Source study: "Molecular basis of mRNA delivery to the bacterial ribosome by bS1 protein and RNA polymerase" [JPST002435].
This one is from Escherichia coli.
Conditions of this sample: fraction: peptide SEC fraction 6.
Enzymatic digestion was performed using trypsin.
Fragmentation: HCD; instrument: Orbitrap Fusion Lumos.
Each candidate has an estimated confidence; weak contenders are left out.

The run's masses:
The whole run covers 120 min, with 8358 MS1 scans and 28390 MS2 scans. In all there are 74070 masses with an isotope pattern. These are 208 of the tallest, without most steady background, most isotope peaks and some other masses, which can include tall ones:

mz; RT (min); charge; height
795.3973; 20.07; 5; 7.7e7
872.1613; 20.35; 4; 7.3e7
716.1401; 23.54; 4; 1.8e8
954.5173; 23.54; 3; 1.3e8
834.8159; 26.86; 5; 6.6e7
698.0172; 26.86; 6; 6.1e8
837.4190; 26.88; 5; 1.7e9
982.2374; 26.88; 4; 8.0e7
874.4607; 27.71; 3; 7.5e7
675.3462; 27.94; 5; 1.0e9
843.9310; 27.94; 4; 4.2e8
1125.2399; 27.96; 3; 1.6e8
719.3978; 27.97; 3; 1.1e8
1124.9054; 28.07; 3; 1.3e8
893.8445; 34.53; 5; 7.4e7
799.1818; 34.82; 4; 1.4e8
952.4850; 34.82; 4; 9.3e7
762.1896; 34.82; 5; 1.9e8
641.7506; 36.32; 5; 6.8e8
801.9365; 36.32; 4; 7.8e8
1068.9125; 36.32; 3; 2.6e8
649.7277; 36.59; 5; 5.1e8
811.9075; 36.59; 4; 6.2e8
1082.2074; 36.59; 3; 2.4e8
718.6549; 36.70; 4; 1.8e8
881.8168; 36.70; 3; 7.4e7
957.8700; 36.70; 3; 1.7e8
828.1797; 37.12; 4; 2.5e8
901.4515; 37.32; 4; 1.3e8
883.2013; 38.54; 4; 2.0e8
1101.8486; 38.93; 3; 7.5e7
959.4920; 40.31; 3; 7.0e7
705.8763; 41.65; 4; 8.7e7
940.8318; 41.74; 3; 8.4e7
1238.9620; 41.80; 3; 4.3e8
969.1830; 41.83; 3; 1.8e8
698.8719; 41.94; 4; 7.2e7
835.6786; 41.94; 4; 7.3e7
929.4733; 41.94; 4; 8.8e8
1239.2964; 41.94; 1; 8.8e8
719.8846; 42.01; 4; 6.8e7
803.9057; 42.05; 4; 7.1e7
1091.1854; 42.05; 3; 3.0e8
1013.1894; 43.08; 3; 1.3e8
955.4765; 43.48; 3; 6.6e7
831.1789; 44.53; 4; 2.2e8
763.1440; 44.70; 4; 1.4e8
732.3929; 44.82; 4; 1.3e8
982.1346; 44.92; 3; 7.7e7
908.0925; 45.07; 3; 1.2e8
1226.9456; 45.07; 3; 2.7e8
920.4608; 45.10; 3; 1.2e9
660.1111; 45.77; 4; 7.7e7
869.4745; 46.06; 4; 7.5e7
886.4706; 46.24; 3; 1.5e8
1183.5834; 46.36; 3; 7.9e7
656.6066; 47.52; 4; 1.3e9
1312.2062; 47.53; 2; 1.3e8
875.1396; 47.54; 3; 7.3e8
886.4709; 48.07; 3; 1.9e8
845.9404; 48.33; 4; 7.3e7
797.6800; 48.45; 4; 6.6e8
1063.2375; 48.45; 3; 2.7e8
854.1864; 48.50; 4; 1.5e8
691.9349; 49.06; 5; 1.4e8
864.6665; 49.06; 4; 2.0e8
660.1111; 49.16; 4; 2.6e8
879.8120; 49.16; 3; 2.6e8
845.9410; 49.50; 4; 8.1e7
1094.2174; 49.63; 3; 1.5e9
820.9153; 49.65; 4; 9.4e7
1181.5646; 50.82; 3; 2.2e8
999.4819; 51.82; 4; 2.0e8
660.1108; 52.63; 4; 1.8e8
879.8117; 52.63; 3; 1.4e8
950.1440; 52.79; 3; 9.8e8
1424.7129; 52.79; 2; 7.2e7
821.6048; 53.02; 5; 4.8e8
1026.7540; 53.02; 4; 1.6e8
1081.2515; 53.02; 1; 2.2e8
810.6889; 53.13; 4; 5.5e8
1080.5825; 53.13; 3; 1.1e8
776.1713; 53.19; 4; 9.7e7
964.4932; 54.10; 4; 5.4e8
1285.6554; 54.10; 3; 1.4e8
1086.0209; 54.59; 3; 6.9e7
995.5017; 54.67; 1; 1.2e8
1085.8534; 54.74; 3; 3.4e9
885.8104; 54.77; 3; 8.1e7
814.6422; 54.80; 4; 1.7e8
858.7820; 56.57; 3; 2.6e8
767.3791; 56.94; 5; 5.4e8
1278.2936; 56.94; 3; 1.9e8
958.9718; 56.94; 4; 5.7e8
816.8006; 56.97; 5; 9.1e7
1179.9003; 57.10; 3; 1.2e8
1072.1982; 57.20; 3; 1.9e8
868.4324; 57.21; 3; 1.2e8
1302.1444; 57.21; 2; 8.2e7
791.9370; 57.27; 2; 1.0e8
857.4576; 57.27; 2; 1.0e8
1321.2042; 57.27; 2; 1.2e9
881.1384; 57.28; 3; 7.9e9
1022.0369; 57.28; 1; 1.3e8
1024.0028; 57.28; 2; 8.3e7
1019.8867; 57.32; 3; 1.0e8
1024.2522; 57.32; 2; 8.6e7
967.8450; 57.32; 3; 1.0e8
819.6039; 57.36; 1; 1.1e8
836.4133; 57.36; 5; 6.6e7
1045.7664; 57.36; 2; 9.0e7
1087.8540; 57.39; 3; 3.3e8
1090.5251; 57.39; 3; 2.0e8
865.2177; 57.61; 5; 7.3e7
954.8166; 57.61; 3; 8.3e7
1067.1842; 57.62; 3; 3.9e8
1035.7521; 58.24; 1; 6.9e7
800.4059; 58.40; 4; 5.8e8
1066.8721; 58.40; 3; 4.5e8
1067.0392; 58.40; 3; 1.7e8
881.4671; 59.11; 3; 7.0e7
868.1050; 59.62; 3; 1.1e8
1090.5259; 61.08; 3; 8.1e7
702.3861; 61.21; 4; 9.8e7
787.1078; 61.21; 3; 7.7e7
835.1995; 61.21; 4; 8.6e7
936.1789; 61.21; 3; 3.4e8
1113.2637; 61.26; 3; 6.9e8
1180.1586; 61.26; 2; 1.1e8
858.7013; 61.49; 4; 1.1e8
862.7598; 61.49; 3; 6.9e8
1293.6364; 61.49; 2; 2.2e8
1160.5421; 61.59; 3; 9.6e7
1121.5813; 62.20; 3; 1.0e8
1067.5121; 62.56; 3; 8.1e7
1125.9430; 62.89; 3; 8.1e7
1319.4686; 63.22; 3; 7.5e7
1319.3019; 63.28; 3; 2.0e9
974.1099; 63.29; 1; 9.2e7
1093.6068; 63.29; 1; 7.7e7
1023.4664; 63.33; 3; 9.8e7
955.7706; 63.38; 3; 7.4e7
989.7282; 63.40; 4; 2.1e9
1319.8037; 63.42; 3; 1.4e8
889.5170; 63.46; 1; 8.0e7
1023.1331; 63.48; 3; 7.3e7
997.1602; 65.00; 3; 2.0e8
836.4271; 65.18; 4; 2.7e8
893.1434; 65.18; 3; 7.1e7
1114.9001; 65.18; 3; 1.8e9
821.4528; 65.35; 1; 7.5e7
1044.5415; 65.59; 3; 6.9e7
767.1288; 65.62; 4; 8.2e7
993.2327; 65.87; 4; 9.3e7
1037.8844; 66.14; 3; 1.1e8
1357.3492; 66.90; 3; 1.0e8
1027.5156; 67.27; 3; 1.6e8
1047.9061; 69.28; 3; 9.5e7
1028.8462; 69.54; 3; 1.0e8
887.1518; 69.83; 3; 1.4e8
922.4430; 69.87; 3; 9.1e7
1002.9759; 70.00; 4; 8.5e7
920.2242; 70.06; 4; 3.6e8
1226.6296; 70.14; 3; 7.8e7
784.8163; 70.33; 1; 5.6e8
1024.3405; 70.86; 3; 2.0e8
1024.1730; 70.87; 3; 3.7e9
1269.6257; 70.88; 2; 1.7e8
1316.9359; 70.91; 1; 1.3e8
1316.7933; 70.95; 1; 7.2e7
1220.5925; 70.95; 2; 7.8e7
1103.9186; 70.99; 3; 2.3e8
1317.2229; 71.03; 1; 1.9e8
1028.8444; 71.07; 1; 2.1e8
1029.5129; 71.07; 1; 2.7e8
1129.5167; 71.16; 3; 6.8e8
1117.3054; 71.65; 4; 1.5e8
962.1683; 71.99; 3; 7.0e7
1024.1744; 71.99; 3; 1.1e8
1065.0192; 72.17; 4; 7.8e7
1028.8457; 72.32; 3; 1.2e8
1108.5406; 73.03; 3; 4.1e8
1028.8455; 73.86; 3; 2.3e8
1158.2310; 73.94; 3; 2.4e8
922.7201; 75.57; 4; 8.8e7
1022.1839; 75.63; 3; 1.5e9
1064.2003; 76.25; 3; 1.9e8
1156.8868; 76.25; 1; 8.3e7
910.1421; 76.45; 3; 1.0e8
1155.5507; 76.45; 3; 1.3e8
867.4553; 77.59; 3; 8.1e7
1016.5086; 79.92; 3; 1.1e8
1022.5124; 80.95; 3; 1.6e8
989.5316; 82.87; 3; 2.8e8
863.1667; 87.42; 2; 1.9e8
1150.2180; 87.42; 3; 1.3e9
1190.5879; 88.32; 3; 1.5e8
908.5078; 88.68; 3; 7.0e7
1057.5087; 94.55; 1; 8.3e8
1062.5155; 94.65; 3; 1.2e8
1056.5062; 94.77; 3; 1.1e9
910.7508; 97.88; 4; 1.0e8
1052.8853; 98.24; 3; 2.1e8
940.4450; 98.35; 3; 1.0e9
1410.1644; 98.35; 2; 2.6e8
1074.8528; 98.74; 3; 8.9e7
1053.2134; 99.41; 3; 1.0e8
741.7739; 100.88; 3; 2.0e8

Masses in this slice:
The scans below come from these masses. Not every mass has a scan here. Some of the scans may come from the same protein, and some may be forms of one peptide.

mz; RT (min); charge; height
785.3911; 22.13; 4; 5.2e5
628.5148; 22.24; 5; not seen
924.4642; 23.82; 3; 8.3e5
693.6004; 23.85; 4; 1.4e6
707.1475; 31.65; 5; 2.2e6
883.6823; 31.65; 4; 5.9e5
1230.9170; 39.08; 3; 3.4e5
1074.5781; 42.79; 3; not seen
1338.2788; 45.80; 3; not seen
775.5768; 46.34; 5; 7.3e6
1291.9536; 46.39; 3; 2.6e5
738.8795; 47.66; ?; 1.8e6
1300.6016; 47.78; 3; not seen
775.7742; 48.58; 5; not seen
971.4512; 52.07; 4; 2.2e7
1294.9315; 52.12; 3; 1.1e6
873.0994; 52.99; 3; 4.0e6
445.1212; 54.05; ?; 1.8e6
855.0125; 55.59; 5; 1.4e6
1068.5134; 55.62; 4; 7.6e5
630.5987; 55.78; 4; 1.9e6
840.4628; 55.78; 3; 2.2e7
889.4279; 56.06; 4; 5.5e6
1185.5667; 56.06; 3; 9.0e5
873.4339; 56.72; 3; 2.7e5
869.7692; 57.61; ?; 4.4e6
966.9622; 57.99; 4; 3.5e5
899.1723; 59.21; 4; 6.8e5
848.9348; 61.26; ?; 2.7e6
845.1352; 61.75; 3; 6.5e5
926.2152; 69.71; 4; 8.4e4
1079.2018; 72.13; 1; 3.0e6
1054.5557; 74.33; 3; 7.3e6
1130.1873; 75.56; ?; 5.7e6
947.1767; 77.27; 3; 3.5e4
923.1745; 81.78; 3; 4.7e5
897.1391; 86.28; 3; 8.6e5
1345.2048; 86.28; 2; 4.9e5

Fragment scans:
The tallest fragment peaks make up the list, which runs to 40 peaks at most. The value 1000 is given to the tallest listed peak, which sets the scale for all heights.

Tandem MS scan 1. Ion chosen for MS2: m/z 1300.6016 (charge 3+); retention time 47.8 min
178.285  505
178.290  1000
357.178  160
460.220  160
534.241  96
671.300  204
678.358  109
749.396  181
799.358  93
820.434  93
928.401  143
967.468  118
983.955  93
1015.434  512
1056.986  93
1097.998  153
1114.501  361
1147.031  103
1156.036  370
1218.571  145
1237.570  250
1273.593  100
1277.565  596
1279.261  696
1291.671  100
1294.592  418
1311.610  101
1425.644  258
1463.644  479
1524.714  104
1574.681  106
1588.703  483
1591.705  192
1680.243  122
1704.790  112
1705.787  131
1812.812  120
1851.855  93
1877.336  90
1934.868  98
Rank 1: INELAHAAM[Oxidation]TNQDYPTFNFLQWYVSEQHEEEK picked at isotope +1, probable
Ions assigned: 357.178 is b3, 460.220 is internal PTFN, 534.241 is y4, 671.300 is y5, 678.358 is b6, 749.396 is b7, 799.358 is y6, 820.434 is b8, 928.401 is y7, 967.468 is b9, 1015.434 is y8, 1056.986 is y16^2+, 1097.998 is b19^2+, 1114.501 is y9, 1147.031 is y18-H2O^2+, 1156.036 is y18^2+, 1218.571 is b21^2+, 1237.570 is y19^2+, 1277.565 is y10, 1294.592 is prec-NH3^3+, 1311.610 is b22^2+, 1425.644 is b13, 1463.644 is y11, 1524.714 is b14-CH4SO, 1574.681 is y12-NH3, 1588.703 is b14, 1591.705 is y12, 1704.790 is y13, 1705.787 is y13 isotope, 1851.855 is y14

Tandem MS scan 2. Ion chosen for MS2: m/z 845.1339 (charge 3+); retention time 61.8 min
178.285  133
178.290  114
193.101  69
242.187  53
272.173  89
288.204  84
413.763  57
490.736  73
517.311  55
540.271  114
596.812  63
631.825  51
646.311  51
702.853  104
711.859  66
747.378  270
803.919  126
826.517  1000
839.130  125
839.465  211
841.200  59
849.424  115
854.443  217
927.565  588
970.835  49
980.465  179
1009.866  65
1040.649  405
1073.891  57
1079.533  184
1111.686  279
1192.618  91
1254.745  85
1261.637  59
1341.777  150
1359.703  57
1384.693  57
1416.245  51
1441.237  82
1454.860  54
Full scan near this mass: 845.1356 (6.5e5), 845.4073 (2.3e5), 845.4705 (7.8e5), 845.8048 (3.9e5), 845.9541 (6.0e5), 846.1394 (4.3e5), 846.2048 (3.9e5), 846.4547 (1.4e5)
Rank 1: ALHQAAAGEMVLSE[Methyl]ALTPVLAASLR, possible
Ions assigned: 288.204 is y2, 413.763 is y8^2+, 490.736 is b10^2+, 517.311 is y5, 540.271 is b11^2+, 596.812 is b12^2+, 702.853 is b14-H2O^2+, 711.859 is b14^2+, 747.378 is b15^2+, 803.919 is b16^2+, 826.517 is y8, 839.130 is prec-H2O^3+, 839.465 is prec-NH3^3+, 849.424 is b9, 854.443 is b17^2+, 927.565 is y9, 980.465 is b10, 1040.649 is y10, 1079.533 is b11, 1111.686 is y11, 1192.618 is b12, 1254.745 is y12, 1261.637 is b13-H2O, 1341.777 is y13, 1454.860 is y14

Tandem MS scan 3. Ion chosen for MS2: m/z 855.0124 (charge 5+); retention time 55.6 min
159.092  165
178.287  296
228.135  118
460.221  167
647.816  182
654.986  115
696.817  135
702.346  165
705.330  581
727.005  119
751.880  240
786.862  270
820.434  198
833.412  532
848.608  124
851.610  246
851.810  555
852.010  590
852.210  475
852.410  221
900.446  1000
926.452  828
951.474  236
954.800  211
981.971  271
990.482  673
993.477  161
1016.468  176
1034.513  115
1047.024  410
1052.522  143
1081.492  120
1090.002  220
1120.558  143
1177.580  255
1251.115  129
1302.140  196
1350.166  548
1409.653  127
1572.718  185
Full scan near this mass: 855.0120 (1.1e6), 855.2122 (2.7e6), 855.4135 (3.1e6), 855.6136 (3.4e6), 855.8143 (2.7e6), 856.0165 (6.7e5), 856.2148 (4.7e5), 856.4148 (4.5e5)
Rank 1: INELAHAAMTNQDYPTFNFLQWYVSEQHEEEKLFK, probable
Ions assigned: 159.092 is imm W, 228.135 is b2, 460.221 is internal PTFN, 647.816 is b12^2+, 696.817 is b13-NH3^2+, 702.346 is y11^2+, 705.330 is b13^2+, 751.880 is y12^2+, 786.862 is b14^2+, 820.434 is b8, 833.412 is y13^2+, 851.610 is prec-NH3^5+, 851.810 is prec-NH3^5+ isotope, 852.010 is prec-NH3^5+ 2nd isotope, 852.210 is prec-NH3^5+ 3rd isotope, 900.446 is y21^3+, 926.452 is y14^2+, 951.474 is b9, 954.800 is y22^3+, 981.971 is y15-NH3^2+, 990.482 is y15^2+, 1016.468 is b18^2+, 1034.513 is b10-H2O, 1047.024 is y16^2+, 1052.522 is b10, 1081.492 is b19-NH3^2+, 1090.002 is b19^2+, 1120.558 is y17^2+, 1177.580 is y18^2+, 1251.115 is y19^2+, 1350.166 is y21^2+, 1409.653 is b13, 1572.718 is b14

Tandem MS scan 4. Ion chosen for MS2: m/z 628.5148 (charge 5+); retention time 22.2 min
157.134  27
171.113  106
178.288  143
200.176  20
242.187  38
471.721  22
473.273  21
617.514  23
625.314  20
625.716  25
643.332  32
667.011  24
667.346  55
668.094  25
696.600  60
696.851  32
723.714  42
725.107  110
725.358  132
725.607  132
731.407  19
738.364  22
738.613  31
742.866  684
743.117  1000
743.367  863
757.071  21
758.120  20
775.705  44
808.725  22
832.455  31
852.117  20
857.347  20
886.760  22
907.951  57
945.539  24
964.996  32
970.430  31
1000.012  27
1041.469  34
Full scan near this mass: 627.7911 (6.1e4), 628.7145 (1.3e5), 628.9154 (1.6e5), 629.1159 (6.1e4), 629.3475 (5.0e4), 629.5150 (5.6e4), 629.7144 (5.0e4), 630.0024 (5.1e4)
Rank 1: GLADDDHFVGLAIDEDRQPELTAERVEK, probable
Ions assigned: 171.113 is b2, 473.273 is y8^2+, 643.332 is y16^3+, 667.011 is y17^3+, 667.346 is y17^3+ isotope, 723.714 is y19^3+, 731.407 is y6, 832.455 is y7, 907.951 is y15^2+, 945.539 is y8, 970.430 is b9, 1000.012 is y17^2+

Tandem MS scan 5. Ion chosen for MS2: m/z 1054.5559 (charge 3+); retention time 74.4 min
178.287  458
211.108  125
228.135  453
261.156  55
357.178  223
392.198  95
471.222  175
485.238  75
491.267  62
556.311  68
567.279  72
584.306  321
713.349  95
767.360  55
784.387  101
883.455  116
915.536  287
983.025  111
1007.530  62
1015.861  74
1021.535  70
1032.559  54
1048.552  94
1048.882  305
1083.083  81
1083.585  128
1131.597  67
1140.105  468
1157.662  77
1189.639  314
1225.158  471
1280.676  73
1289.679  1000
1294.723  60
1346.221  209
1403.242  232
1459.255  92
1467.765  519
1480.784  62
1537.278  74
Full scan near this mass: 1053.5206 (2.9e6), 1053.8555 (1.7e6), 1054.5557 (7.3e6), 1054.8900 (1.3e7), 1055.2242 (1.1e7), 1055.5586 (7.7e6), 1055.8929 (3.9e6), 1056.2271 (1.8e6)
Rank 1: VQENIEAVNTVLEEIDAHEIPTLLVMNK, confident
Ions assigned: 211.108 is b2-NH3, 228.135 is b2, 261.156 is y2, 357.178 is b3, 392.198 is y3, 471.222 is b4, 485.238 is internal QENI, 491.267 is y4, 556.311 is a5, 567.279 is b5-NH3, 584.306 is b5, 713.349 is b6, 767.360 is b7-NH3, 784.387 is b7, 883.455 is b8, 915.536 is y8, 983.025 is y17^2+, 1021.535 is y27^3+, 1032.559 is y18^2+, 1048.552 is prec-H2O^3+, 1048.882 is prec-NH3^3+, 1083.083 is y19^2+, 1083.585 is y19^2+ isotope, 1131.597 is y20-NH3^2+, 1140.105 is y20^2+, 1157.662 is y10, 1189.639 is y21^2+, 1225.158 is y22^2+, 1280.676 is y23-H2O^2+, 1289.679 is y23^2+, 1294.723 is y11, 1346.221 is y24^2+, 1403.242 is y25^2+, 1459.255 is y26-NH3^2+, 1467.765 is y26^2+, 1480.784 is y13

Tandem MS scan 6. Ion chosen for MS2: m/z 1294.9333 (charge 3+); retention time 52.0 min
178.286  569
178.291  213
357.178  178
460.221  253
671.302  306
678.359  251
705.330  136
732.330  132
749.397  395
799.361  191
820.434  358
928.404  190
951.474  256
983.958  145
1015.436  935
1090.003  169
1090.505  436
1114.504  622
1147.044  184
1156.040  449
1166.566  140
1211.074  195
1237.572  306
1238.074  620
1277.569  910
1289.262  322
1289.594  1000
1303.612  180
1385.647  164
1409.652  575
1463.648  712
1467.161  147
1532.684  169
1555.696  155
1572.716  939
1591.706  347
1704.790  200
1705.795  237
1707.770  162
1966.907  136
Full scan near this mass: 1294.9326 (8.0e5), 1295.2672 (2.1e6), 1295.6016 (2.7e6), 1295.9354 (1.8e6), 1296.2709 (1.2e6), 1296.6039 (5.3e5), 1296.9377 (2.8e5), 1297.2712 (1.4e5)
Compared with scan 3, the neutral mass is about 388.25 Da lighter. Recurring here: scan 3's b8, b9, b13, b13^2+, b14 and b19^2+. Moved by the same mass, divided by the ion's charge: scan 3's y14^2+ to 732.330 (y11^2+ here), y21^2+ to 1156.040 (y18^2+ here).
Rank 1: INELAHAAMTNQDYPTFNFLQWYVSEQHEEEK, confident
Ions assigned: 357.178 is b3, 460.221 is internal PTFN, 671.302 is y5, 678.359 is b6, 705.330 is b13^2+, 732.330 is y11^2+, 749.397 is b7, 799.361 is y6, 820.434 is b8, 928.404 is y7, 951.474 is b9, 1015.436 is y8, 1090.003 is b19^2+, 1114.504 is y9, 1147.044 is y18-H2O^2+, 1156.040 is y18^2+, 1166.566 is b11, 1237.572 is y19^2+, 1238.074 is y19^2+ isotope, 1277.569 is y10, 1289.262 is prec-NH3^3+, 1289.594 is prec-NH3^3+ isotope, 1303.612 is b22^2+, 1409.652 is b13, 1463.648 is y11, 1555.696 is b14-NH3, 1572.716 is b14, 1591.706 is y12, 1704.790 is y13, 1705.795 is y13 isotope

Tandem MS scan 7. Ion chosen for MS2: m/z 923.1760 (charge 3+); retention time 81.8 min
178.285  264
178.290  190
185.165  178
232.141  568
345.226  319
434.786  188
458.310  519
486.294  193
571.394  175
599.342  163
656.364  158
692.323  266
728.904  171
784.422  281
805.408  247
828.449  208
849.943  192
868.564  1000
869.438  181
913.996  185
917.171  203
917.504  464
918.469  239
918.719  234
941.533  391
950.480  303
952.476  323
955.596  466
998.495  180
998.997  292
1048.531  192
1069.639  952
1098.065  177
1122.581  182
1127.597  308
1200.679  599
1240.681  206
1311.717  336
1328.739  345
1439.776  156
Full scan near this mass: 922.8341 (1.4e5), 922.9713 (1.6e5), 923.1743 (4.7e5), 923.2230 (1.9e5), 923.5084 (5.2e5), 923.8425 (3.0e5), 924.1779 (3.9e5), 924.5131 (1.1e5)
Rank 1: VIDGTLTQLGELAQQMNSPSLIIIGR, confident
Ions assigned: 185.165 is a2, 232.141 is y2, 345.226 is y3, 434.786 is y8^2+, 458.310 is y4, 571.394 is y5, 599.342 is b6, 656.364 is y12-NH3^2+, 728.904 is y13^2+, 828.449 is b8, 868.564 is y8, 913.996 is y17^2+, 917.171 is prec-H2O^3+, 917.504 is prec-NH3^3+, 941.533 is b9, 955.596 is y9, 1069.639 is y10, 1127.597 is b11, 1200.679 is y11, 1240.681 is b12, 1311.717 is b13, 1328.739 is y12, 1439.776 is b14

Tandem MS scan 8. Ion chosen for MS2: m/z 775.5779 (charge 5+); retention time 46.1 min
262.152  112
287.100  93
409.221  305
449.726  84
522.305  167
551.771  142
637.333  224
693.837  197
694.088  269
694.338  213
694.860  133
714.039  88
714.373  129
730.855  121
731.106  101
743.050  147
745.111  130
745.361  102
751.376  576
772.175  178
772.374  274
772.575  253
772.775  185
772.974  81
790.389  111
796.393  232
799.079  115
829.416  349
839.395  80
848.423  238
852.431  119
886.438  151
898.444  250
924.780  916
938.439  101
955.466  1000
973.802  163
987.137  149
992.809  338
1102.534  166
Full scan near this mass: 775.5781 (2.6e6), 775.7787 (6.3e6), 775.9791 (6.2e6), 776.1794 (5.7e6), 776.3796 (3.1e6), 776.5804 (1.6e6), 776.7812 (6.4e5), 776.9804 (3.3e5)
Rank 1: YRENRPGYPAIAISDVSHISC[Carbamidomethyl]VGNDFGFNDIFSR, probable
Ions assigned: 262.152 is y2, 287.100 is internal GND, 409.221 is y3, 449.726 is y7^2+, 522.305 is y4, 551.771 is y9^2+, 637.333 is y5, 694.860 is b12^2+, 714.039 is b19^3+, 714.373 is b19^3+ isotope, 743.050 is b20^3+, 751.376 is y6, 772.175 is prec-NH3^5+, 772.374 is prec-NH3^5+ isotope, 772.575 is prec-NH3^5+ 2nd isotope, 772.775 is prec-NH3^5+ 3rd isotope, 796.393 is b21^3+, 829.416 is b22^3+, 848.423 is b23^3+, 852.431 is b15^2+, 886.438 is b24^3+, 898.444 is y7, 924.780 is b25^3+, 938.439 is y8-NH3, 955.466 is y8, 973.802 is b26^3+, 992.809 is b27^3+, 1102.534 is y9

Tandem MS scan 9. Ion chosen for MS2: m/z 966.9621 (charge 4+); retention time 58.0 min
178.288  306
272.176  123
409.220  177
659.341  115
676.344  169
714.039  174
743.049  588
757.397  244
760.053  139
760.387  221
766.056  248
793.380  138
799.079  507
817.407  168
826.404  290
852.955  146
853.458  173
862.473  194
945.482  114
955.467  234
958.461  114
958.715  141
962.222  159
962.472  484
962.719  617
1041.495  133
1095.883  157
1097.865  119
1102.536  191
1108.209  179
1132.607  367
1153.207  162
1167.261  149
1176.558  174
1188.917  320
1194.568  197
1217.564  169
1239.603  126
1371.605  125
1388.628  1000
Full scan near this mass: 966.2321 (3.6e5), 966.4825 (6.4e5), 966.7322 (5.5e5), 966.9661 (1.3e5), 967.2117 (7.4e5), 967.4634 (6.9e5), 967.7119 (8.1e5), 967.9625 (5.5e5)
Rank 1: YRENRPGYPAIAISDVSHISC[Trioxidation]VGNDFGFNDIFSR, unlikely
Ions assigned: 409.220 is y3, 659.341 is b11^2+, 676.344 is b18^3+, 714.039 is b19^3+, 743.049 is b20^3+, 793.380 is b21^3+, 826.404 is b22^3+, 945.482 is b17^2+, 955.467 is y8, 1102.536 is y9, 1217.564 is y10, 1371.605 is y12-NH3, 1388.628 is y12

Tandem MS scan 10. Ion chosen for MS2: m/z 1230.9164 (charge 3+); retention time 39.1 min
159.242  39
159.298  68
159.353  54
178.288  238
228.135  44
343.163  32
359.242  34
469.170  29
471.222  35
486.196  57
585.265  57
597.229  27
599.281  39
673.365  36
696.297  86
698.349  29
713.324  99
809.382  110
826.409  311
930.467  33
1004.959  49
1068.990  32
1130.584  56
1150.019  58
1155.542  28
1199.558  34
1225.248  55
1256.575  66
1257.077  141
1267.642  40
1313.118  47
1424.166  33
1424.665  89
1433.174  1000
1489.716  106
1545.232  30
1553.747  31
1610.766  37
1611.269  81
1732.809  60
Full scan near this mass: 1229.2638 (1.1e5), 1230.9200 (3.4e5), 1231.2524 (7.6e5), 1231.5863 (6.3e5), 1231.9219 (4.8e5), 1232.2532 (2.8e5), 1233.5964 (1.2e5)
Rank 1: VQDQNQIPE[Methyl]LNVYQC[Carbamidomethyl]GTYQMHSLQEAQDIAR, probable
Ions assigned: 228.135 is b2, 343.163 is b3, 359.242 is y3, 471.222 is b4, 486.196 is internal QDQN, 585.265 is b5, 673.365 is y6, 696.297 is b6-NH3, 713.324 is b6, 809.382 is b7-NH3, 826.409 is b7, 930.467 is y8, 1130.584 is y10, 1150.019 is y19^2+, 1199.558 is y20^2+, 1225.248 is prec-NH3^3+, 1256.575 is y21^2+, 1257.077 is y21^2+ isotope, 1267.642 is y11, 1313.118 is y22^2+, 1424.166 is y24-H2O^2+, 1424.665 is y24-NH3^2+, 1433.174 is y24^2+, 1489.716 is y25^2+, 1553.747 is y26^2+, 1610.766 is y27^2+, 1611.269 is y27^2+ isotope

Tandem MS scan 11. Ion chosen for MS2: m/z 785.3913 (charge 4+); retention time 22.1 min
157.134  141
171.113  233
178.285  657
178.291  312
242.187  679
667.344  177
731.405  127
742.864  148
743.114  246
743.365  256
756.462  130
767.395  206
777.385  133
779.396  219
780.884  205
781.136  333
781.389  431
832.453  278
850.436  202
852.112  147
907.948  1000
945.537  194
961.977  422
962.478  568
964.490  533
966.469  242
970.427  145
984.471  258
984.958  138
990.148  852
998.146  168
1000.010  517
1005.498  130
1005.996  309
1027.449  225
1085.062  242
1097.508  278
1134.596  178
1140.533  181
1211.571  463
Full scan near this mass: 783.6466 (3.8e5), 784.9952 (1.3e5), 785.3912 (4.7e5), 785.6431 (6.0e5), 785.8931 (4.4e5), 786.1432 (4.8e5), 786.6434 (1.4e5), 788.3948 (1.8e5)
Same neutral mass as scan 4, in a different charge state and at about the same time. Shared peaks include that scan's b2, b9, y6, y7, y8, y15^2+ and y17^2+.
Rank 1: GLADDDHFVGLAIDEDRQPELTAERVEK, confident
Ions assigned: 171.113 is b2, 731.405 is y6, 742.864 is y26^4+, 743.114 is y26^4+ isotope, 743.365 is y26^4+ 2nd isotope, 780.884 is prec-H2O^4+, 781.136 is prec-NH3^4+, 781.389 is prec-NH3^4+ isotope, 832.453 is y7, 850.436 is y14^2+, 907.948 is y15^2+, 945.537 is y8, 964.490 is y16^2+, 966.469 is y25^3+, 970.427 is b9, 990.148 is y26^3+, 998.146 is b27^3+, 1000.010 is y17^2+, 1027.449 is b10, 1085.062 is y19^2+, 1097.508 is b20^2+, 1134.596 is y20^2+, 1140.533 is b11, 1211.571 is b12

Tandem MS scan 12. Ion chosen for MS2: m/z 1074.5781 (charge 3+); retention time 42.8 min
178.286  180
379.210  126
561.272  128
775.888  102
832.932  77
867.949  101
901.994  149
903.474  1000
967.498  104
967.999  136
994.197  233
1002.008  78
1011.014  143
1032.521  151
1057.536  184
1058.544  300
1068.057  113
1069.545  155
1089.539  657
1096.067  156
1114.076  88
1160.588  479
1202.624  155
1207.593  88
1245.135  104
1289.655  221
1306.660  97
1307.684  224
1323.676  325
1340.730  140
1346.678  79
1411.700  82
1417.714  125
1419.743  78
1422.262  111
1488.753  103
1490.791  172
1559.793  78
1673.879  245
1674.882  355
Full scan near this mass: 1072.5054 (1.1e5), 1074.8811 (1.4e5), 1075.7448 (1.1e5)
Rank 1: LQHYYQFQVVIKPSPDN[Deamidated]IQELYLGSLK, possible; or LQHYYQFQVVIKPSPDNIQ[Deamidated]ELYLGSLK, unlikely
The peaks do not settle the modification site.
Ions assigned, taking the likeliest candidate: 379.210 is b3, 901.994 is y16^2+, 994.197 is y25^3+, 1207.593 is b9, 1289.655 is b10-NH3, 1306.660 is b10, 1340.730 is y23^2+, 1419.743 is b11, 1422.262 is y24^2+, 1490.791 is y13, 1559.793 is y14-H2O, 1674.882 is y15

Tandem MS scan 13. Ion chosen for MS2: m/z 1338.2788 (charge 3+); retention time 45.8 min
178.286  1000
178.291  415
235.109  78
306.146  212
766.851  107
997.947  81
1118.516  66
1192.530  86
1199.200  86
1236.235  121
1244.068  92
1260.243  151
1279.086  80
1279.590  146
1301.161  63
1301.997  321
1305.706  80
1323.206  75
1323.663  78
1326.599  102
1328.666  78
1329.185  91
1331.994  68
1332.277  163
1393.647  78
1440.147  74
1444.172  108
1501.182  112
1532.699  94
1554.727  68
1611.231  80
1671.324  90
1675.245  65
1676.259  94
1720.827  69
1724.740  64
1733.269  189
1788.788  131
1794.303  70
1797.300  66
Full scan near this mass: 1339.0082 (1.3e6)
Rank 1: AYALQDQGYDTVEANHQLGFAADERDFTLC[Carbamidomethyl]ADMFK picked at isotope +2, possible; or AYALQDQGYDTVEAN[Deamidated]HQLGFAADERDFTLC[Carbamidomethyl]ADMFK picked at isotope +1, unlikely; or AYALQDQ[Deamidated]GYDTVEANHQLGFAADERDFTLC[Carbamidomethyl]ADMFK picked at isotope +1, unlikely
The 1 Da shift has two readings: isotope or deamidation.
Ions assigned, taking the likeliest candidate: 235.109 is b2, 306.146 is b3, 766.851 is y12^2+, 1279.086 is y22^2+, 1279.590 is y22^2+ isotope, 1440.147 is b26^2+, 1501.182 is y26^2+, 1532.699 is y12, 1611.231 is y28^2+, 1675.245 is y29^2+

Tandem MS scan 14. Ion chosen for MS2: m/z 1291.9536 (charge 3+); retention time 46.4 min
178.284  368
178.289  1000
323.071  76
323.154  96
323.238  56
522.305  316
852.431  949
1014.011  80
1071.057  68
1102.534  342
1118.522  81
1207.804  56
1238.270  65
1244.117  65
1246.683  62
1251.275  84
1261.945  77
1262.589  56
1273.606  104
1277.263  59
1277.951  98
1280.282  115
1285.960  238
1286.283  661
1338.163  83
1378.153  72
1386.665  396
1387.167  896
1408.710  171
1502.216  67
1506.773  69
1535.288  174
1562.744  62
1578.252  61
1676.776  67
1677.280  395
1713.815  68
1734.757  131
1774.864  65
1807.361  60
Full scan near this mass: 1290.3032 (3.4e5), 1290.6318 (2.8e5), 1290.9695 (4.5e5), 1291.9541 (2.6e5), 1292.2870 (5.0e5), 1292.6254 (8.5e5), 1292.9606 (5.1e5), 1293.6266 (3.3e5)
Same neutral mass as scan 8, in a different charge state and at about the same time. Recurring here: scan 8's b15^2+, y4 and y9.
Rank 1: YRENRPGYPAIAISDVSHISC[Carbamidomethyl]VGNDFGFNDIFSR, possible
Ions assigned: 522.305 is y4, 852.431 is b15^2+, 1014.011 is b18^2+, 1102.534 is y9, 1285.960 is prec-H2O^3+, 1286.283 is prec-NH3^3+, 1378.153 is b25-NH3^2+, 1386.665 is b25^2+, 1387.167 is b25^2+ isotope, 1578.252 is y29^2+, 1676.776 is b30^2+, 1734.757 is y15

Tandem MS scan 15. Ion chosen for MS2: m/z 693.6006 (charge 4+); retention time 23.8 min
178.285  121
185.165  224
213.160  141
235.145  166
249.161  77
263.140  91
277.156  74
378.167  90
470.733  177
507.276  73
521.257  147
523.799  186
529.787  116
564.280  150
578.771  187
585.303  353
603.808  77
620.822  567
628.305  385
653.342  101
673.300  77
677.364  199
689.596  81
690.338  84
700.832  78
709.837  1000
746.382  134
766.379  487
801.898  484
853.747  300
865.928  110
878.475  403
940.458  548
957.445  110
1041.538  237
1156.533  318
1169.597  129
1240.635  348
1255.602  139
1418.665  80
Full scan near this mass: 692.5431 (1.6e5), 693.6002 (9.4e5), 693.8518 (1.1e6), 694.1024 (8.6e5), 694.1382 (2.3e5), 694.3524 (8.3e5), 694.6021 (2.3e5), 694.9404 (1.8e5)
Rank 1: IVGIHTEGAYQAIYVDTPGLHMEEK, probable
Ions assigned: 185.165 is a2, 213.160 is b2, 235.145 is internal YV-CO, 249.161 is internal IY-CO, 263.140 is internal YV, 277.156 is internal IY, 378.167 is internal YVD, 470.733 is y8^2+, 521.257 is y9^2+, 578.771 is y10^2+, 585.303 is b11^2+, 620.822 is b12^2+, 628.305 is y11^2+, 673.300 is y5, 677.364 is b13^2+, 700.832 is y12-H2O^2+, 709.837 is y12^2+, 766.379 is y13^2+, 801.898 is y14^2+, 853.747 is y23^3+, 878.475 is b9, 940.458 is y8, 1041.538 is b10, 1156.533 is y10, 1169.597 is b11, 1240.635 is b12, 1255.602 is y11, 1418.665 is y12

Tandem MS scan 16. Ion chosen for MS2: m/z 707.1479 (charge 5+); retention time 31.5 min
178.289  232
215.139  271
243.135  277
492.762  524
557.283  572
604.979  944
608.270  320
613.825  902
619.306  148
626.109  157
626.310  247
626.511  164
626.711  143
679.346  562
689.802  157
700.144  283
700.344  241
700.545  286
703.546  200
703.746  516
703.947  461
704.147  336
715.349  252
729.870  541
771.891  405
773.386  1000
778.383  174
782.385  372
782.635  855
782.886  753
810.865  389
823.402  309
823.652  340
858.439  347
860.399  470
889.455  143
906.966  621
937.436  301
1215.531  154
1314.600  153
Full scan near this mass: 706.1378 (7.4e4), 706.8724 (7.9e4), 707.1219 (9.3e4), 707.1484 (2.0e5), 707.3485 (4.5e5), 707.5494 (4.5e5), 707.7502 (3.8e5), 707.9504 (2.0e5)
Rank 1: EIYPNGTETHTYVDVPGLSTMLEGASRPGHFR, probable
Ions assigned: 215.139 is a2, 243.135 is b2, 492.762 is y9^2+, 557.283 is y10^2+, 604.979 is y17^3+, 613.825 is y11^2+, 626.109 is y29^5+, 626.310 is y29^5+ isotope, 626.511 is y29^5+ 2nd isotope, 626.711 is y29^5+ 3rd isotope, 679.346 is y12^2+, 703.546 is prec-H2O^5+, 703.746 is prec-NH3^5+, 703.947 is prec-NH3^5+ isotope, 704.147 is prec-NH3^5+ 2nd isotope, 729.870 is y13^2+, 773.386 is y14^2+, 810.865 is b14^2+, 858.439 is y16^2+, 860.399 is b15^2+, 906.966 is y17^2+, 937.436 is b17^2+

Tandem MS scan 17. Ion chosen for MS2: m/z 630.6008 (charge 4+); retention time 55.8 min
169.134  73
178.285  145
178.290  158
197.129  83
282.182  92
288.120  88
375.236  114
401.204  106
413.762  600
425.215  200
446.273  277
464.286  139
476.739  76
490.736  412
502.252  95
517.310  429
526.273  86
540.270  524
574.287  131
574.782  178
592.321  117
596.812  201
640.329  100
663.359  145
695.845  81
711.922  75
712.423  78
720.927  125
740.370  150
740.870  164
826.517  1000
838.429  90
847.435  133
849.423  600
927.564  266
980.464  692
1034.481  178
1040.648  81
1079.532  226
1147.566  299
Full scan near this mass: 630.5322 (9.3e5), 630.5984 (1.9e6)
Rank 1: ALHQAAAGEMVLSEALTPVLAASLR, confident
Ions assigned: 169.134 is internal PV-CO, 197.129 is internal PV, 288.120 is internal SEA, 375.236 is y3, 401.204 is internal LSEA, 413.762 is y8^2+, 425.215 is b9^2+, 446.273 is y4, 464.286 is y9^2+, 490.736 is b10^2+, 517.310 is y5, 540.270 is b11^2+, 592.321 is b6, 596.812 is b12^2+, 640.329 is b13^2+, 663.359 is b7, 695.845 is b14-H2O^2+, 711.922 is y14-H2O^2+, 712.423 is y14-H2O^2+ isotope, 720.927 is y14^2+, 740.370 is b15^2+, 740.870 is b15^2+ isotope, 826.517 is y8, 838.429 is b17-H2O^2+, 847.435 is b17^2+, 849.423 is b9, 927.564 is y9, 980.464 is b10, 1040.648 is y10, 1079.532 is b11

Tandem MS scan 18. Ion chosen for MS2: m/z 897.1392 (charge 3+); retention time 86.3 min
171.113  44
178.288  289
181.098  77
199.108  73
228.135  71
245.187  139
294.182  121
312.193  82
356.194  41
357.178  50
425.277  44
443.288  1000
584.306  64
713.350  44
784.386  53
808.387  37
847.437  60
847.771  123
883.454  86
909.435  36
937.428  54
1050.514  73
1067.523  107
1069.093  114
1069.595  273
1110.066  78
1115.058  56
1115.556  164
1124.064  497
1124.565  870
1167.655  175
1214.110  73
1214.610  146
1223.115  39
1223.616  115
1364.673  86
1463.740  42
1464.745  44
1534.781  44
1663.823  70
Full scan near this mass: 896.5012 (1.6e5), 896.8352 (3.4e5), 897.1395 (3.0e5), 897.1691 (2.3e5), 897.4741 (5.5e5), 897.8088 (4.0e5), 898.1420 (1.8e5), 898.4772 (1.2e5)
Relative to scan 5, the neutral mass is about 472.25 Da lighter. Recurring here: that scan's b2, b3, b5, b6, b7 and b8. Moved by the same mass: scan 5's y8 to 443.288 (y4 here).
Rank 1: VQENIEAVNTVLEEIDAHEIPTLL, probable
Ions assigned: 171.113 is internal AV, 181.098 is internal PT-H2O, 199.108 is internal PT, 228.135 is b2, 245.187 is y2, 294.182 is internal IPT-H2O, 312.193 is internal IPT, 357.178 is b3, 425.277 is y4-H2O, 443.288 is y4, 584.306 is b5, 713.350 is b6, 784.386 is b7, 883.454 is b8, 1067.523 is b19^2+, 1115.058 is b20-H2O^2+, 1115.556 is b20-NH3^2+, 1124.064 is b20^2+, 1124.565 is b20^2+ isotope, 1214.110 is b22-H2O^2+, 1214.610 is b22-NH3^2+, 1223.115 is b22^2+

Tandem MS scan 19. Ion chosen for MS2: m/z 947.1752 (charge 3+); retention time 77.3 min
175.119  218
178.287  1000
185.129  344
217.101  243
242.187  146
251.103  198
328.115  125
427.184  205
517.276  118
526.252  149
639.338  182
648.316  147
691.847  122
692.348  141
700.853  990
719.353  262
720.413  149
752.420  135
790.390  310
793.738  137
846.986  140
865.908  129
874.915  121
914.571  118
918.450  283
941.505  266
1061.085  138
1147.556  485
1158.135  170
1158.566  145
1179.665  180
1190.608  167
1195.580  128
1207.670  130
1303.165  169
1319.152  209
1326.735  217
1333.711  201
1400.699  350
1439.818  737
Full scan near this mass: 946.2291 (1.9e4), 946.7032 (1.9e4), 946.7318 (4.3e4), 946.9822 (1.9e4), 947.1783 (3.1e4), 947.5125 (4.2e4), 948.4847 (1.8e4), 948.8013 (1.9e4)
Rank 1: DPDVVLLADKLFLPGVGTAQAAMDQVR, confident
Ions assigned: 175.119 is y1, 185.129 is internal LA, 242.187 is internal KL, 328.115 is b3, 427.184 is b4, 517.276 is y4, 526.252 is b5, 639.338 is b6, 648.316 is y5, 691.847 is y14-H2O^2+, 692.348 is y14-H2O^2+ isotope, 700.853 is y14^2+, 719.353 is y6, 720.413 is b13^2+, 752.420 is b7, 790.390 is y7, 846.986 is b16^2+, 918.450 is y8, 941.505 is prec-NH3^3+, 1061.085 is b21^2+, 1147.556 is y11, 1179.665 is b11, 1326.735 is b12, 1400.699 is y14, 1439.818 is b13

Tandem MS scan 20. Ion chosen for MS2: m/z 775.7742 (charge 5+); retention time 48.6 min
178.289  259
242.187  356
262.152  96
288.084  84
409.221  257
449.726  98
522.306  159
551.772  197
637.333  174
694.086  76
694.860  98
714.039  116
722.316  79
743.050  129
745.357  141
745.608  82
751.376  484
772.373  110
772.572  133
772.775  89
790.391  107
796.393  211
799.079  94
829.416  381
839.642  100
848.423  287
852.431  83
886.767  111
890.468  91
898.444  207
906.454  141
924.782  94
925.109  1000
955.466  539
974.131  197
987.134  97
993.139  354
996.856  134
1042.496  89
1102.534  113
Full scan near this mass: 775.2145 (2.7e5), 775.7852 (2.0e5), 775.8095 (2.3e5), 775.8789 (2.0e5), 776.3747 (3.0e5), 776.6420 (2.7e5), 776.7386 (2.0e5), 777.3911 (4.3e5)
Relative to scan 8, this peptide measures about 0.98 Da heavier. Recurring here: scan 8's y4, y5, y6, y7, y7^2+, y8, y9 and y9^2+. Shifted by that mass, divided by the ion's charge: scan 8's b24^3+ to 886.767, b25^3+ to 925.109, b26^3+ to 974.131, b27^3+ to 993.139.
Rank 1: YRENRPGYPAIAISDVSHISC[Carbamidomethyl]VGN[Deamidated]DFGFNDIFSR, possible; or YRENRPGYPAIAISDVSHISC[Carbamidomethyl]VGNDFGFNDIFSR picked at isotope +1, unlikely
The 1 Da shift has two readings: isotope or deamidation.
Ions assigned, taking the likeliest candidate: 262.152 is y2, 288.084 is internal GN[Deamidated]D, 409.221 is y3, 449.726 is y7^2+, 522.306 is y4, 551.772 is y9^2+, 637.333 is y5, 694.860 is b12^2+, 714.039 is b19^3+, 743.050 is b20^3+, 751.376 is y6, 772.373 is prec-NH3^5+, 772.572 is prec-NH3^5+ isotope, 772.775 is prec-NH3^5+ 2nd isotope, 796.393 is b21^3+, 829.416 is b22^3+, 848.423 is b23^3+, 852.431 is b15^2+, 886.767 is b24^3+, 898.444 is y7, 925.109 is b25^3+, 955.466 is y8, 974.131 is b26^3+, 993.139 is b27^3+, 1102.534 is y9

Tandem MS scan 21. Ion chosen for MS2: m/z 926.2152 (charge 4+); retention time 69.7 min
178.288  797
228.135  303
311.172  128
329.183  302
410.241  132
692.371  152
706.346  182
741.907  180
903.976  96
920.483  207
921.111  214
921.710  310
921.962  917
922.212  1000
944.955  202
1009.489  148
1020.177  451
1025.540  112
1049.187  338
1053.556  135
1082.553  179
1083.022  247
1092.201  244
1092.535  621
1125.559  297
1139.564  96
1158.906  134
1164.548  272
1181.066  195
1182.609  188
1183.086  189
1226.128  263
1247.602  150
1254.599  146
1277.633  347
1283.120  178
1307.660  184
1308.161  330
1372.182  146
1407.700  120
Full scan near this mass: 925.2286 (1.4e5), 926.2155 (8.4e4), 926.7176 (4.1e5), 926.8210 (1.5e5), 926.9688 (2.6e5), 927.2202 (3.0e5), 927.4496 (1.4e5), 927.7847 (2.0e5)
Rank 1: INTVESPFAEYSSLDELFQETYKHE[Methyl]QLITQK, unlikely; or INTVESPFAEYSSLDELFQE[Methyl]TYKHEQLITQK, unlikely
The peaks do not settle the modification site.
Ions assigned, taking the likeliest candidate: 228.135 is b2, 311.172 is b3-H2O, 329.183 is b3, 410.241 is b4-H2O, 903.976 is y14^2+, 921.710 is prec-H2O^4+, 921.962 is prec-NH3^4+, 922.212 is prec-NH3^4+ isotope, 1020.177 is y25^3+, 1049.187 is y26^3+, 1082.553 is y17^2+, 1092.201 is y27^3+, 1092.535 is y27^3+ isotope, 1158.906 is y29^3+, 1182.609 is y19^2+, 1226.128 is y20^2+, 1307.660 is y21^2+, 1308.161 is y21^2+ isotope, 1372.182 is y22^2+, 1407.700 is y23^2+

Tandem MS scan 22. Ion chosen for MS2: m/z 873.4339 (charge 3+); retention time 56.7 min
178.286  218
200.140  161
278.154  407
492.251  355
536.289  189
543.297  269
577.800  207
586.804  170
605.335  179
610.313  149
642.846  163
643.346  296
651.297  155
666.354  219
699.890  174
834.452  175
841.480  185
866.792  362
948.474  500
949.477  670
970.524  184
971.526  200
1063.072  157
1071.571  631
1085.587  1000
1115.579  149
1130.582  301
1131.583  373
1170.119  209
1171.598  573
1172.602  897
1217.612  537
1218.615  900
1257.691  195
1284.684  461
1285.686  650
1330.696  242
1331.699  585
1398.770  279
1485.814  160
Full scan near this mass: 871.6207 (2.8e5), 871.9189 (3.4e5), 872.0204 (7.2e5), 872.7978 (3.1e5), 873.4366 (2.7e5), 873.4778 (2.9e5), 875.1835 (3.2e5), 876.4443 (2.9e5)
Rank 1: not identified

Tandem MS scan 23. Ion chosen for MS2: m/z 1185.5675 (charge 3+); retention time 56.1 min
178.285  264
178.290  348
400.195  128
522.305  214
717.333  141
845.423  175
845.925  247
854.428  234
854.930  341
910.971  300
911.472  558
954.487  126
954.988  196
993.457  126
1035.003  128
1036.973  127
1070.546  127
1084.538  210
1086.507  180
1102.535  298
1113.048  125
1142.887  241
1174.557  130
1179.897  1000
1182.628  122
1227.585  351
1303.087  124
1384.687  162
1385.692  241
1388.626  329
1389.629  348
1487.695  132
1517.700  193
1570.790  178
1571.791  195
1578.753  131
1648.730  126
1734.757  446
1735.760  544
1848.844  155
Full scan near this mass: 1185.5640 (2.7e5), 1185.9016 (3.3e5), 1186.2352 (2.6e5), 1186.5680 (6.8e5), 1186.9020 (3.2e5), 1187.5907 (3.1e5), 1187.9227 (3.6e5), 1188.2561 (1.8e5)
Rank 1: ENRPGYPAIAISDVSHISC[Carbamidomethyl]VGNDFGFNDIFSR, probable
Ions assigned: 400.195 is b3, 522.305 is y4, 717.333 is b6, 845.423 is b16-H2O^2+, 845.925 is b16-H2O^2+ isotope, 854.428 is b16^2+, 854.930 is b16^2+ isotope, 910.971 is b17^2+, 911.472 is b17^2+ isotope, 954.487 is b18^2+, 954.988 is b18^2+ isotope, 1102.535 is y9, 1179.897 is prec-NH3^3+, 1182.628 is b11, 1384.687 is b13, 1385.692 is b13 isotope, 1388.626 is y12, 1389.629 is y12 isotope, 1487.695 is y13, 1570.790 is b15, 1571.791 is b15 isotope, 1734.757 is y15, 1735.760 is y15 isotope

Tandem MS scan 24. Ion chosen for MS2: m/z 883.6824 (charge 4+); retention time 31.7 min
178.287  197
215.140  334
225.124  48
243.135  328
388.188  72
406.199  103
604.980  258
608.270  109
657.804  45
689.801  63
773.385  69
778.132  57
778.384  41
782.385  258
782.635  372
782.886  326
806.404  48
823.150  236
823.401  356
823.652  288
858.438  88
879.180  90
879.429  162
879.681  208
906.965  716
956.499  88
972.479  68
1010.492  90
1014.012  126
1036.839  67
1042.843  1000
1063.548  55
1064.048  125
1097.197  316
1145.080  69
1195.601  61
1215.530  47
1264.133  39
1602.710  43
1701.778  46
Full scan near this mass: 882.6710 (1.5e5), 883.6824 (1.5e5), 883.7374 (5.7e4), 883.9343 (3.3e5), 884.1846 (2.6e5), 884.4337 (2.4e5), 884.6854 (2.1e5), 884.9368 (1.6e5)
The same neutral mass as scan 16, at another charge and at about the same time. The peaks in common include that scan's b2, y14^2+, y16^2+, y17^2+ and y17^3+.
Rank 1: EIYPNGTETHTYVDVPGLSTMLEGASRPGHFR, probable
Ions assigned: 215.140 is a2, 225.124 is b2-H2O, 243.135 is b2, 388.188 is b3-H2O, 406.199 is b3, 604.980 is y17^3+, 773.385 is y14^2+, 782.385 is y29^4+, 782.635 is y29^4+ isotope, 782.886 is y29^4+ 2nd isotope, 823.150 is y30^4+, 823.401 is y30^4+ isotope, 823.652 is y30^4+ 2nd isotope, 858.438 is y16^2+, 879.180 is prec-H2O^4+, 879.429 is prec-NH3^4+, 879.681 is prec-NH3^4+ isotope, 906.965 is y17^2+, 956.499 is y18^2+, 972.479 is y27^3+, 1010.492 is y28^3+, 1014.012 is y19^2+, 1042.843 is y29^3+, 1063.548 is y20^2+, 1064.048 is y20^2+ isotope, 1097.197 is y30^3+, 1145.080 is y21^2+, 1195.601 is y22^2+, 1264.133 is y23^2+, 1602.710 is b14-H2O, 1701.778 is b15-H2O

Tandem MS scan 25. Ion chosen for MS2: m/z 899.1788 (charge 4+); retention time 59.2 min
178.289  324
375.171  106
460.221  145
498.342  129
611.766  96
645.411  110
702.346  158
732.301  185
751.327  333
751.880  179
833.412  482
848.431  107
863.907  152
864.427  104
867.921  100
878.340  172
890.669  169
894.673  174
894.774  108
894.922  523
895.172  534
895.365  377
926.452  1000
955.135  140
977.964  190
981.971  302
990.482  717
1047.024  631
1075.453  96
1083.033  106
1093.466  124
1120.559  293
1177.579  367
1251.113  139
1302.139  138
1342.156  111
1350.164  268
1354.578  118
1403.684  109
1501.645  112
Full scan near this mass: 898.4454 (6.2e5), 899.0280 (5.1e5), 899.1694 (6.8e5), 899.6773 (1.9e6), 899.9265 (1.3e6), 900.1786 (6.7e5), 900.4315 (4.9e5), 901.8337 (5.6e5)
Relative to scan 3, this peptide measures about 677.34 Da lighter. Recurring here: that scan's y13^2+, y14^2+, y15^2+, y16^2+, y17^2+, y18^2+, y19^2+ and y21^2+. Moved by the same mass: scan 3's b13 to 732.301 (b7 here), b14 to 895.365 (b8 here).
Rank 1: AAMTNQDYPTFNFLQWYVSEQHEEEKLFK, probable
Ions assigned: 375.171 is b4, 460.221 is internal PTFN, 702.346 is y11^2+, 732.301 is b7, 751.880 is y12^2+, 833.412 is y13^2+, 878.340 is b8-NH3, 894.673 is prec-H2O^4+, 894.922 is prec-NH3^4+, 895.172 is prec-NH3^4+ isotope, 895.365 is b8, 926.452 is y14^2+, 981.971 is y15-NH3^2+, 990.482 is y15^2+, 1047.024 is y16^2+, 1075.453 is b10-H2O, 1093.466 is b10, 1120.559 is y17^2+, 1177.579 is y18^2+, 1251.113 is y19^2+, 1350.164 is y21^2+, 1354.578 is b12, 1403.684 is y11, 1501.645 is b13

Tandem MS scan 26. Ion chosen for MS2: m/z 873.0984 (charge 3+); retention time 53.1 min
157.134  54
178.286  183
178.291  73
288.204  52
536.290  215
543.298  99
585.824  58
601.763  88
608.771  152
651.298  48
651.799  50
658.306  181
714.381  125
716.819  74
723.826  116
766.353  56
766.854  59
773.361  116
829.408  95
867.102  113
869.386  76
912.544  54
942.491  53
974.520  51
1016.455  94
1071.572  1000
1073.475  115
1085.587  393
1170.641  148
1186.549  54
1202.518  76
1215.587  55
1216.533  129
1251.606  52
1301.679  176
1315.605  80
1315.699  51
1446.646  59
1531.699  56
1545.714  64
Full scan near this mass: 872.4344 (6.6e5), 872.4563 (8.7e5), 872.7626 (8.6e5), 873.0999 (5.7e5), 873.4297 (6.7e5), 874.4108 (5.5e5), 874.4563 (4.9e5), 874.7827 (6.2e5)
Rank 1: PSWDHSRLESRIVHLGC[Carbamidomethyl]GAFHR, unlikely
Ions assigned: 867.102 is prec-H2O^3+, 1251.606 is y21-H2O^2+

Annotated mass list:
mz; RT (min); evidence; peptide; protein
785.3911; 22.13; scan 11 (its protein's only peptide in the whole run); GLADDDHFVGLAIDEDRQPELTAERVEK; fldA (rests on one peptide)
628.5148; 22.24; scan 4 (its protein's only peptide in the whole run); GLADDDHFVGLAIDEDRQPELTAERVEK; fldA (rests on one peptide)
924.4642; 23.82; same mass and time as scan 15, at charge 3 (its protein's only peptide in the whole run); IVGIHTEGAYQAIYVDTPGLHMEEK; era (rests on one peptide)
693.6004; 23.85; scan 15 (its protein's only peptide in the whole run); IVGIHTEGAYQAIYVDTPGLHMEEK; era (rests on one peptide)
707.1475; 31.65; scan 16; EIYPNGTETHTYVDVPGLSTMLEGASRPGHFR; panC
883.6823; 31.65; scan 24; EIYPNGTETHTYVDVPGLSTMLEGASRPGHFR; panC
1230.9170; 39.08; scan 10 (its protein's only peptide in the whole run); VQDQNQIPE[Methyl]LNVYQC[Carbamidomethyl]GTYQMHSLQEAQDIAR; luxS (rests on one peptide)
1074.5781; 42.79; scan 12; LQHYYQFQVVIKPSPDN[Deamidated]IQELYLGSLK (uncertain); glyQ, if the peptide is right
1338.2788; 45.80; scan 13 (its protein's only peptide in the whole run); AYALQDQGYDTVEANHQLGFAADERDFTLC[Carbamidomethyl]ADMFK picked at isotope +2 (only a guess); ribA, if the peptide is right (rests on one peptide)
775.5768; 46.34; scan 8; YRENRPGYPAIAISDVSHISC[Carbamidomethyl]VGNDFGFNDIFSR; gmhA
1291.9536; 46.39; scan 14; YRENRPGYPAIAISDVSHISC[Carbamidomethyl]VGNDFGFNDIFSR (uncertain); gmhA, if the peptide is right
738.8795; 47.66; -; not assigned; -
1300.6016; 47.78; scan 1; INELAHAAM[Oxidation]TNQDYPTFNFLQWYVSEQHEEEK picked at isotope +1; ftnA
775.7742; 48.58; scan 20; YRENRPGYPAIAISDVSHISC[Carbamidomethyl]VGN[Deamidated]DFGFNDIFSR (uncertain); gmhA, if the peptide is right
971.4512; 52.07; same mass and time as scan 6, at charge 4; INELAHAAMTNQDYPTFNFLQWYVSEQHEEEK; ftnA
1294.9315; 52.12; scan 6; INELAHAAMTNQDYPTFNFLQWYVSEQHEEEK; ftnA
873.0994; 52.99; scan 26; PSWDHSRLESRIVHLGC[Carbamidomethyl]GAFHR (only a guess); -
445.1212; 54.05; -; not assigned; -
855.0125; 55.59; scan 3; INELAHAAMTNQDYPTFNFLQWYVSEQHEEEKLFK; ftnA
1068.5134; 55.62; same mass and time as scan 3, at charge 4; INELAHAAMTNQDYPTFNFLQWYVSEQHEEEKLFK; ftnA
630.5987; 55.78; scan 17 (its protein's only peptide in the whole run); ALHQAAAGEMVLSEALTPVLAASLR; narL (rests on one peptide)
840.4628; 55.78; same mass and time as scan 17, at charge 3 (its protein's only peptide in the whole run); ALHQAAAGEMVLSEALTPVLAASLR; narL (rests on one peptide)
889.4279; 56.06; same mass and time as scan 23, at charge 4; ENRPGYPAIAISDVSHISC[Carbamidomethyl]VGNDFGFNDIFSR; gmhA
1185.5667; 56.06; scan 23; ENRPGYPAIAISDVSHISC[Carbamidomethyl]VGNDFGFNDIFSR; gmhA
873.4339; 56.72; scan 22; not assigned; -
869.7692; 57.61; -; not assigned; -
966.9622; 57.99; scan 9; YRENRPGYPAIAISDVSHISC[Trioxidation]VGNDFGFNDIFSR (only a guess); gmhA, if the peptide is right
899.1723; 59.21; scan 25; AAMTNQDYPTFNFLQWYVSEQHEEEKLFK; ftnA
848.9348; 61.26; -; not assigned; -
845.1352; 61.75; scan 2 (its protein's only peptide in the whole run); ALHQAAAGEMVLSE[Methyl]ALTPVLAASLR (only a guess); narL, if the peptide is right (rests on one peptide)
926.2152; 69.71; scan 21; INTVESPFAEYSSLDELFQETYKHE[Methyl]QLITQK (only a guess); ftnA, if the peptide is right
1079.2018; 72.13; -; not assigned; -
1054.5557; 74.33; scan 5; VQENIEAVNTVLEEIDAHEIPTLLVMNK; hflX
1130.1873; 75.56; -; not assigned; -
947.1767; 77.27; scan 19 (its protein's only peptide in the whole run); DPDVVLLADKLFLPGVGTAQAAMDQVR; hisH (rests on one peptide)
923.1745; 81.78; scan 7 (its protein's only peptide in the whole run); VIDGTLTQLGELAQQMNSPSLIIIGR; cysG (rests on one peptide)
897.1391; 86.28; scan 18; VQENIEAVNTVLEEIDAHEIPTLL; hflX
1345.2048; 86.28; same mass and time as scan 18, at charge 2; VQENIEAVNTVLEEIDAHEIPTLL; hflX

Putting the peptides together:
- Scans 1, 3, 6 and 25: 3 peptides of Bacterial non-heme ferritin (ftnA, P0A9A0). These scans cover residues 101-135 of its 165 residues. Scan 21 may belong here too.
- Scans 5 and 18: 2 peptides of GTPase HflX (hflX, P25519). These scans cover residues 291-318 of its 426 residues.
- Scans 8 and 23: 2 peptides of Phosphoheptose isomerase (gmhA, P63225). These scans cover residues 70-103 of its 192 residues. Scans 9, 14 and 20 may belong here too.